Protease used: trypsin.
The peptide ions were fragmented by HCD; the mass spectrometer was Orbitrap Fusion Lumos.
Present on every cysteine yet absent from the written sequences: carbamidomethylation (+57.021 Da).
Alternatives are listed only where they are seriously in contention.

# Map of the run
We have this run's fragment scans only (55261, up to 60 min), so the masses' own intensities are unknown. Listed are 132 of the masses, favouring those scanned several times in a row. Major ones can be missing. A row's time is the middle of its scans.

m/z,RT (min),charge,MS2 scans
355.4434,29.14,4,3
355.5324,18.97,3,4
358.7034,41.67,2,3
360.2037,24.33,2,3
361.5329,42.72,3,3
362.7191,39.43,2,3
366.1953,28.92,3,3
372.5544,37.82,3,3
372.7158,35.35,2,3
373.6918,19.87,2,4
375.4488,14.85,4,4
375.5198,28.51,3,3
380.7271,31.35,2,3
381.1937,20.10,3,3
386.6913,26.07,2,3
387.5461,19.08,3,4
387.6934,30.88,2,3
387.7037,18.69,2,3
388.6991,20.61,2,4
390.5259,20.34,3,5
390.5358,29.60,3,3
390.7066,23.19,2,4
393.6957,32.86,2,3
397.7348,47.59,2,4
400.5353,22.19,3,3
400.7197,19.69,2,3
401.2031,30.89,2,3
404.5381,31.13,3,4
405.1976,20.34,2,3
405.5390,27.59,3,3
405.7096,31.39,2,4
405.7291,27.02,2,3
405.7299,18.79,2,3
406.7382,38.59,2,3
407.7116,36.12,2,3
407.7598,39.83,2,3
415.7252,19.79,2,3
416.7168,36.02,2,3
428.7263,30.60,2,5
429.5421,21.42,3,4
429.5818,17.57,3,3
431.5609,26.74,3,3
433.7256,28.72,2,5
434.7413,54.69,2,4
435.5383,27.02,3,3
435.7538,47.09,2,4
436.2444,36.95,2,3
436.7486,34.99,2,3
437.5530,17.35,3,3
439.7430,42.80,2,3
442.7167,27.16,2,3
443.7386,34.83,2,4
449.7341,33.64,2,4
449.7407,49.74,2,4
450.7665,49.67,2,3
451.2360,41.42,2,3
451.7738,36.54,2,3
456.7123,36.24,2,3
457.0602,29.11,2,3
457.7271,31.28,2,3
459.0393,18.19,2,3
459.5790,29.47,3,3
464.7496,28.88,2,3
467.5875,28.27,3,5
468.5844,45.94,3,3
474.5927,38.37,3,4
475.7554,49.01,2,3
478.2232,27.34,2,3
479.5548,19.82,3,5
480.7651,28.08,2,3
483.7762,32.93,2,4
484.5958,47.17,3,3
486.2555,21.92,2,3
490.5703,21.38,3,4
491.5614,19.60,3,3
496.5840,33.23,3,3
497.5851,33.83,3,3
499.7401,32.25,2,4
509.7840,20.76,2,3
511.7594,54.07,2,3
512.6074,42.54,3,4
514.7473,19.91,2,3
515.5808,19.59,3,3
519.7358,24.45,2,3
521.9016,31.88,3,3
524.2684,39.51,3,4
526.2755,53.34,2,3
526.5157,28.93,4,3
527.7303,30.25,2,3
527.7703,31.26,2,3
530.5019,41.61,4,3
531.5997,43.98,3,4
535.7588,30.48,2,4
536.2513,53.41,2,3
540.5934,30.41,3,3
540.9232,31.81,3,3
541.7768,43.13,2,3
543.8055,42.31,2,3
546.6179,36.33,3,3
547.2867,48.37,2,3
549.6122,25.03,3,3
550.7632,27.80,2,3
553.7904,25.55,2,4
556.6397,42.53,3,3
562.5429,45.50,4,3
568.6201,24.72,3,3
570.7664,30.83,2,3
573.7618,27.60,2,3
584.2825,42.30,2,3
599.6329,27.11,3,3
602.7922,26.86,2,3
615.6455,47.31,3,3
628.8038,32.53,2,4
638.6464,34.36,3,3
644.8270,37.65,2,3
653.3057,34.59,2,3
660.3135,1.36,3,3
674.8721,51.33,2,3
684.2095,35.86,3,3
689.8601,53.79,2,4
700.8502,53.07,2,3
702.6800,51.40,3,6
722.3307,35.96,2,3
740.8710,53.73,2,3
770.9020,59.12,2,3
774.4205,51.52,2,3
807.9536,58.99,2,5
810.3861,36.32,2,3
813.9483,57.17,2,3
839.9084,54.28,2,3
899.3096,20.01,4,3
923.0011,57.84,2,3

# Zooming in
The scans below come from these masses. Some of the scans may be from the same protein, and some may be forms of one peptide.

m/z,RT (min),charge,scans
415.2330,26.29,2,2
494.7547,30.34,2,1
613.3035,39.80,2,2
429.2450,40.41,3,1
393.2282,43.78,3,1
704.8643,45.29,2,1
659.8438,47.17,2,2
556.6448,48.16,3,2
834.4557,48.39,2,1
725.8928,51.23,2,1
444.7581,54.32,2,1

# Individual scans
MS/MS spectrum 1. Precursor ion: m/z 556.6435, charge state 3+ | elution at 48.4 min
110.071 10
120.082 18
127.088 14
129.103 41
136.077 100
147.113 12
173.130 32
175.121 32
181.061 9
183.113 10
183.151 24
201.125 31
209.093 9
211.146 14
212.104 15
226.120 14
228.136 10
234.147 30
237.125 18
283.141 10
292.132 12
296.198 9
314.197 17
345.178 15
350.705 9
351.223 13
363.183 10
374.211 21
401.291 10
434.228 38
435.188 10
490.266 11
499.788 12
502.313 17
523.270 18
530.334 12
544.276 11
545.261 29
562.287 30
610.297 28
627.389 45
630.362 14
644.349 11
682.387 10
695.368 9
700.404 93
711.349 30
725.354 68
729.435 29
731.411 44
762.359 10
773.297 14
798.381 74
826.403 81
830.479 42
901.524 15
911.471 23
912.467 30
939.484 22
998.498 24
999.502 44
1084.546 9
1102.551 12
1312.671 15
Possible peptides:
#1 INKPIYLTYQAESK (firm, 99%)
Peak assignments:
  129.103 y1-H2O
  136.077 immonium Y
  147.113 y1
  228.136 b2
  234.147 y2
  345.178 y3-H2O
  374.211 PIY internal
  434.228 y4
  544.276 y5-H2O
  545.261 y5-NH3
  562.287 y5
  725.354 y6
  729.435 b6
  826.403 y7
  939.484 y8
  1084.546 y9-H2O
  1102.551 y9
Looks chimeric with: ISISTSGGSFR, charge 2, m/z 556.29; its peaks: y1 175.121, b2 201.125, y5 523.270, y6 610.297, y7 711.349, y8 798.381, y9 911.471, y10 998.498

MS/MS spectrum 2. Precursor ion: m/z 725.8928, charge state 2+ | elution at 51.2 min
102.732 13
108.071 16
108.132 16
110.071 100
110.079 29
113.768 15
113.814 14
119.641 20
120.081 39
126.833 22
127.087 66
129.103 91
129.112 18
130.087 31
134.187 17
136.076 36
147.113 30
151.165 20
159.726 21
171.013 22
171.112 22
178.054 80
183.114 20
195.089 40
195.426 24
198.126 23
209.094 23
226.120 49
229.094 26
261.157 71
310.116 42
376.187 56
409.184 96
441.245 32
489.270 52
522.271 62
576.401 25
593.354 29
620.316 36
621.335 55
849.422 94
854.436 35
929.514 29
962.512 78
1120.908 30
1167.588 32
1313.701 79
Possible peptides:
#1 HGDVIVNNLIN(deam)NK (fair, 75%)
#2 HGDVIVNNLINN(deam)K (speculative, 20%)
Peak assignments (top candidate):
  110.071 immonium H
  129.103 y1-H2O
  130.087 y1-NH3
  147.113 y1
  195.089 b2
  229.094 NN internal
  261.157 y2
  310.116 b3
  376.187 y3
  409.184 b4
  441.245 IVNN internal
  489.270 y4
  522.271 b5
  621.335 b6
  849.422 b8
  929.514 y8
  962.512 b9
  1313.701 y12

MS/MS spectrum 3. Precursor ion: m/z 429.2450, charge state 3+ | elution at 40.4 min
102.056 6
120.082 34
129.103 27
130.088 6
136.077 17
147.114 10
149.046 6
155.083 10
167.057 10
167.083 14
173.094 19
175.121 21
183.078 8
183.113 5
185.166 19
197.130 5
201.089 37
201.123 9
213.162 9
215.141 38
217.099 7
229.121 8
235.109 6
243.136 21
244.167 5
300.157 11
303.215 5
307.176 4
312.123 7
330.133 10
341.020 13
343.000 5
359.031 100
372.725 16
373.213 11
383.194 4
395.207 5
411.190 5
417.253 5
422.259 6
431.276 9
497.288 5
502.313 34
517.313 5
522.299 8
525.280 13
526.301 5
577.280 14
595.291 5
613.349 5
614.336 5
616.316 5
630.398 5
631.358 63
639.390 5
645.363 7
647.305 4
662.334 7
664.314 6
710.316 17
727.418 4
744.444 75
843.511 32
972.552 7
Possible peptides:
#1 LEAEVLEAQKR (firm, 99%)
Peak assignments:
  102.056 immonium E
  175.121 y1
  215.141 a2
  243.136 b2
  300.157 AEV internal
  303.215 y2
  307.176 y5-H2O^2
  312.123 EAE-H2O internal
  330.133 EAE internal
  372.725 y6^2
  422.259 y7^2
  431.276 y3
  502.313 y4
  522.299 y9^2
  613.349 y5-H2O
  614.336 y5-NH3
  631.358 y5
  727.418 y6-NH3
  744.444 y6
  843.511 y7
  972.552 y8

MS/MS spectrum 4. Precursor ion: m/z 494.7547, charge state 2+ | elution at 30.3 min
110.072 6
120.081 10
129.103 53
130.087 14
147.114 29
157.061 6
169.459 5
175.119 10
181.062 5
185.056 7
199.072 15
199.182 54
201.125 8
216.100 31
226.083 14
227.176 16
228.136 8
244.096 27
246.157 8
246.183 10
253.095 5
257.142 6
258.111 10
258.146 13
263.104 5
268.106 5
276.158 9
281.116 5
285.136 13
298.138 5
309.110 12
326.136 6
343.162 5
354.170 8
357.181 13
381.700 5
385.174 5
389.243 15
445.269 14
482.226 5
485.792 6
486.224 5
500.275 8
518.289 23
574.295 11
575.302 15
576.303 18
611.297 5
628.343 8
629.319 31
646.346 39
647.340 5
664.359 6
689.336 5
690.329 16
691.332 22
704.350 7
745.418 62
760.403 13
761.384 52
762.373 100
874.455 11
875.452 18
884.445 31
Possible peptides:
#1 NEVQELEK (firm, 99%)
Peak assignments:
  129.103 y1-H2O
  130.087 y1-NH3
  147.114 y1
  216.100 a2
  226.083 b2-H2O
  244.096 b2
  258.146 y2-H2O
  276.158 y2
  326.136 b3-NH3
  343.162 b3
  357.181 EVQ internal
  389.243 y3
  486.224 EVQE internal
  500.275 y4-H2O
  518.289 y4
  628.343 y5-H2O
  629.319 y5-NH3
  646.346 y5
  745.418 y6
  874.455 y7

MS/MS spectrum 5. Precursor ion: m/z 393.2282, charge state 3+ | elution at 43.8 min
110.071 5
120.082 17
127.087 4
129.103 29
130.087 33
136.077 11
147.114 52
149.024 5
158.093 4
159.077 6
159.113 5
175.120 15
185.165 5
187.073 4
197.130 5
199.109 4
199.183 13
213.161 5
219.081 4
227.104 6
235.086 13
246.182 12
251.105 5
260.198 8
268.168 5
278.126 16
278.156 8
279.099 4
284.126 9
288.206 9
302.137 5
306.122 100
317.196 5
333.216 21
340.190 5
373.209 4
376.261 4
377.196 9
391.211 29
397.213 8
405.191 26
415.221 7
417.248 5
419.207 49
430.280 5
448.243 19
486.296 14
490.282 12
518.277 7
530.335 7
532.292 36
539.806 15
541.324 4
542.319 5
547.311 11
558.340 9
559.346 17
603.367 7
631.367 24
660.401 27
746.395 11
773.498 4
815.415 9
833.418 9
Possible peptides:
#1 VAD(-h2o)HILVDSVK (good, 85%)
Peak assignments:
  110.071 immonium H
  129.103 y1-H2O
  130.087 y1-NH3
  147.114 y1
  246.182 y2
  284.126 VDS-H2O internal
  302.137 VDS internal
  306.122 AD(-h2o)H internal
  333.216 y3
  377.196 a4
  405.191 b4
  415.221 LVDS internal
  419.207 AD(-h2o)HI internal
  448.243 y4
  490.282 a5
  518.277 b5
  539.806 y10^2
  547.311 y5
  603.367 a6
  631.367 b6
  660.401 y6

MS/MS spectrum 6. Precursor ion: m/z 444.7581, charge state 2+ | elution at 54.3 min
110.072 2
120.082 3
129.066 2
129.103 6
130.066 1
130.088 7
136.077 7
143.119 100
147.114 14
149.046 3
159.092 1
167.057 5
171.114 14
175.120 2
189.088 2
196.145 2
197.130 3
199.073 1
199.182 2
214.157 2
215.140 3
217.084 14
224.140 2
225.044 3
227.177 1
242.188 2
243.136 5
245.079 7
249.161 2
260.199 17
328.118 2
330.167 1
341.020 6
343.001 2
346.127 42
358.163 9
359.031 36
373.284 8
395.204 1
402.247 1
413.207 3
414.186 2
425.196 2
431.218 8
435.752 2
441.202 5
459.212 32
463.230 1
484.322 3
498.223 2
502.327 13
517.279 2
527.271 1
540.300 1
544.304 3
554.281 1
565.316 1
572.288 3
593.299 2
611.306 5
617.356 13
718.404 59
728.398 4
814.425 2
Possible peptides:
#1 GITDELIK (firm, 99%)
Peak assignments:
  129.103 y1-H2O
  130.088 y1-NH3
  143.119 a2
  147.114 y1
  171.114 b2
  189.088 TD-CO internal
  197.130 IT-H2O internal
  199.073 TD-H2O internal
  199.182 LI-CO internal
  215.140 IT internal
  217.084 TD internal
  227.177 LI internal
  242.188 y2-H2O
  243.136 EL internal
  245.079 DE internal
  260.199 y2
  328.118 TDE-H2O internal
  330.167 ITD internal
  346.127 TDE internal
  358.163 DEL internal
  373.284 y3
  435.752 precursor-H2O^2
  459.212 ITDE internal
  484.322 y4-H2O
  498.223 b5-H2O
  502.327 y4
  611.306 b6-H2O
  617.356 y5
  718.404 y6

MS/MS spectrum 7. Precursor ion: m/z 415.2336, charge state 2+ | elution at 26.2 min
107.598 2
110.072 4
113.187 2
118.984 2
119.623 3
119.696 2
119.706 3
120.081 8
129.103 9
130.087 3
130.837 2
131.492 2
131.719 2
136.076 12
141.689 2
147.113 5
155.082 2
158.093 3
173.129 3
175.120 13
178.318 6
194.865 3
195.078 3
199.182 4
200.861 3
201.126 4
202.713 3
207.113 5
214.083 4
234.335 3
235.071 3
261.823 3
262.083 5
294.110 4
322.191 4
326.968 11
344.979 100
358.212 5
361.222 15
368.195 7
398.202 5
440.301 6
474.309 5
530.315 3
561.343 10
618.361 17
Possible peptides:
#1 NPGSLSVR (firm, 99%)
Peak assignments:
  158.093 y1-NH3
  175.120 y1
  195.078 b2-NH3
  358.212 y7^2
  361.222 y3
  474.309 y4
  561.343 y5
  618.361 y6

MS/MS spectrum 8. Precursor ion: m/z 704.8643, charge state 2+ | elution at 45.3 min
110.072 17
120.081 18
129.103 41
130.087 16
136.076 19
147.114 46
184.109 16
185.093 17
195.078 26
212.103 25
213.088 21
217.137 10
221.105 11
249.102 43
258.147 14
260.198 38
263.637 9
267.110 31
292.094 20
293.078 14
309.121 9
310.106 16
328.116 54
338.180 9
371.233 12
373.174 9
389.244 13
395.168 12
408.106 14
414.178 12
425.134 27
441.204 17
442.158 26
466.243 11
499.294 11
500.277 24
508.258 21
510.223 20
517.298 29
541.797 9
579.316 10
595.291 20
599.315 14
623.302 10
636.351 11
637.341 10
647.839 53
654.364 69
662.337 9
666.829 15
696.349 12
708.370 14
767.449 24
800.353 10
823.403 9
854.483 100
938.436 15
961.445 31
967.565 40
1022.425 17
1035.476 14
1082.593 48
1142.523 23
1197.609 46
Possible peptides:
#1 NPDDLSLHQELK (firm, 99%)
Peak assignments:
  110.072 immonium H
  129.103 y1-H2O
  130.087 y1-NH3
  147.114 y1
  184.109 a2
  185.093 PD-CO internal
  195.078 b2-NH3
  212.103 b2
  213.088 PD internal
  260.198 y2
  309.121 b3-H2O
  310.106 b3-NH3
  328.116 PDD internal
  371.233 y3-H2O
  389.244 y3
  395.168 HQE internal
  425.134 b4-NH3
  441.204 PDDL internal
  442.158 b4
  466.243 SLHQ internal
  499.294 y4-H2O
  500.277 y4-NH3
  508.258 LHQE internal
  517.298 y4
  541.797 y9^2
  599.315 y10^2
  623.302 b11-NH3^2
  636.351 y5-H2O
  637.341 y5-NH3
  647.839 y11^2
  654.364 y5
  696.349 precursor-NH3^2
  767.449 y6
  854.483 y7
  967.565 y8
  1082.593 y9
  1197.609 y10

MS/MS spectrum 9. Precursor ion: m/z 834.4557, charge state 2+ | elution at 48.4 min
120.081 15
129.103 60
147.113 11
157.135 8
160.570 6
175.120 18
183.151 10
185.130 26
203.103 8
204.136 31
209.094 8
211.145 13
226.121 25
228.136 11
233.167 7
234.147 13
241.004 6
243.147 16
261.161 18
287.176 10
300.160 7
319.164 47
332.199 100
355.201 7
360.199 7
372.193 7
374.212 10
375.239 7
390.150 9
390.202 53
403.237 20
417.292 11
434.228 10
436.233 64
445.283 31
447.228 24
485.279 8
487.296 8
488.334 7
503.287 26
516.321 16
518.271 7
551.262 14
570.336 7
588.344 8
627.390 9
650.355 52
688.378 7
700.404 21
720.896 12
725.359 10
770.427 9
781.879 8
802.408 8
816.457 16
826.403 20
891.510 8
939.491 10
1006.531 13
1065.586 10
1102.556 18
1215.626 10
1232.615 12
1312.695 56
Same neutral mass as scan 1, in a different charge state and at about the same time. Shared peaks include that scan's b2, y1, y2, y4, y6, y7, y8 and y9.
Possible peptides:
#1 INKPIYLTYQAESK (good, 90%)
Peak assignments:
  129.103 y1-H2O
  147.113 y1
  228.136 b2
  234.147 y2
  434.228 y4
  720.896 y12^2
  725.359 y6
  826.403 y7
  939.491 y8
  1102.556 y9
  1215.626 y10
  1312.695 y11

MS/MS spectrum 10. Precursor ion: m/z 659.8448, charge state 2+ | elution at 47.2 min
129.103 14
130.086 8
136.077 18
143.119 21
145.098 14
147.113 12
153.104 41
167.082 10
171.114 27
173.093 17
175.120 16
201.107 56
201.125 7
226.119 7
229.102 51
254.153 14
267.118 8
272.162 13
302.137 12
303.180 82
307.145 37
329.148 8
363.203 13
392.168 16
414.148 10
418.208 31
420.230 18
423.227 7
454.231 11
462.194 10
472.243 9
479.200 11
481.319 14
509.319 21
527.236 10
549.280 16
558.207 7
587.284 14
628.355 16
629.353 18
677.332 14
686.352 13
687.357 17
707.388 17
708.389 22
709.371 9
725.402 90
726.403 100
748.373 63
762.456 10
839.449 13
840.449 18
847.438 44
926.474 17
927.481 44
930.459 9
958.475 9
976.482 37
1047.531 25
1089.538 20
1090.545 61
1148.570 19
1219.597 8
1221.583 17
Possible peptides:
#1 VATAEVAQQ(deam)ICK (good, 85%)
#2 VATAEVAQ(deam)QICK (speculative, 10%)
Peak assignments (top candidate):
  129.103 y1-H2O
  130.086 y1-NH3
  143.119 a2
  147.113 y1
  153.104 b2-H2O
  171.114 b2
  254.153 b3-H2O
  272.162 b3
  302.137 TAE internal
  307.145 y2
  329.148 AQQ(deam) internal
  420.230 y3
  454.231 b5-H2O
  472.243 b5
  677.332 y5
  748.373 y6
  847.438 y7
  958.475 y8-H2O
  976.482 y8
  1148.570 y10
  1219.597 y11

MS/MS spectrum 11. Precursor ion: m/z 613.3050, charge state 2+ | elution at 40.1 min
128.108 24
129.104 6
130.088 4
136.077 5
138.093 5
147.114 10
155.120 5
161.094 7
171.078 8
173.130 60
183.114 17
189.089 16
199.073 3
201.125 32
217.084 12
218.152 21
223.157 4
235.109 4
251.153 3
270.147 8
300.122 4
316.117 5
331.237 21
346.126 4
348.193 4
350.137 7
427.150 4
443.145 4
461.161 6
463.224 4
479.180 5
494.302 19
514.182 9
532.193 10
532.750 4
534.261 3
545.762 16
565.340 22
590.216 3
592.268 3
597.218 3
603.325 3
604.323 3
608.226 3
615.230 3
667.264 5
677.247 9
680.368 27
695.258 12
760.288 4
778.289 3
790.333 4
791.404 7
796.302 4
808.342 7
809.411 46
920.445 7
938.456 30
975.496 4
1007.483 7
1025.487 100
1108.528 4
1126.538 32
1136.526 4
Possible peptides:
#1 VTSEEDAYLAK (firm, 99%)
Peak assignments:
  129.104 y1-H2O
  130.088 y1-NH3
  136.077 immonium Y
  147.114 y1
  161.094 TS-CO internal
  171.078 TS-H2O internal
  173.130 a2
  183.114 b2-H2O
  189.089 TS internal
  199.073 SE-H2O internal
  201.125 b2
  217.084 SE internal
  218.152 y2
  235.109 AY internal
  270.147 b3-H2O
  316.117 EDA internal
  331.237 y3
  346.126 SEE internal
  348.193 AYL internal
  350.137 DAY internal
  463.224 DAYL internal
  479.180 EDAY internal
  494.302 y4
  565.340 y5
  680.368 y6
  791.404 y7-H2O
  809.411 y7
  920.445 y8-H2O
  938.456 y8
  1007.483 y9-H2O
  1025.487 y9
  1108.528 y10-H2O
  1126.538 y10

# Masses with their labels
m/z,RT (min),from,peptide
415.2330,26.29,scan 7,NPGSLSVR
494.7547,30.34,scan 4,NEVQELEK
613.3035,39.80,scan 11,VTSEEDAYLAK
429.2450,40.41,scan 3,LEAEVLEAQKR
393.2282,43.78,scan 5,VAD(-h2o)HILVDSVK
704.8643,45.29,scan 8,NPDDLSLHQELK
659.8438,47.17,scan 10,VATAEVAQQ(deam)ICK (site uncertain)
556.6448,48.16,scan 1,INKPIYLTYQAESK
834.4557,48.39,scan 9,INKPIYLTYQAESK
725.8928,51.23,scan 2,HGDVIVNNLIN(deam)NK (site uncertain)
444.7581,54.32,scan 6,GITDELIK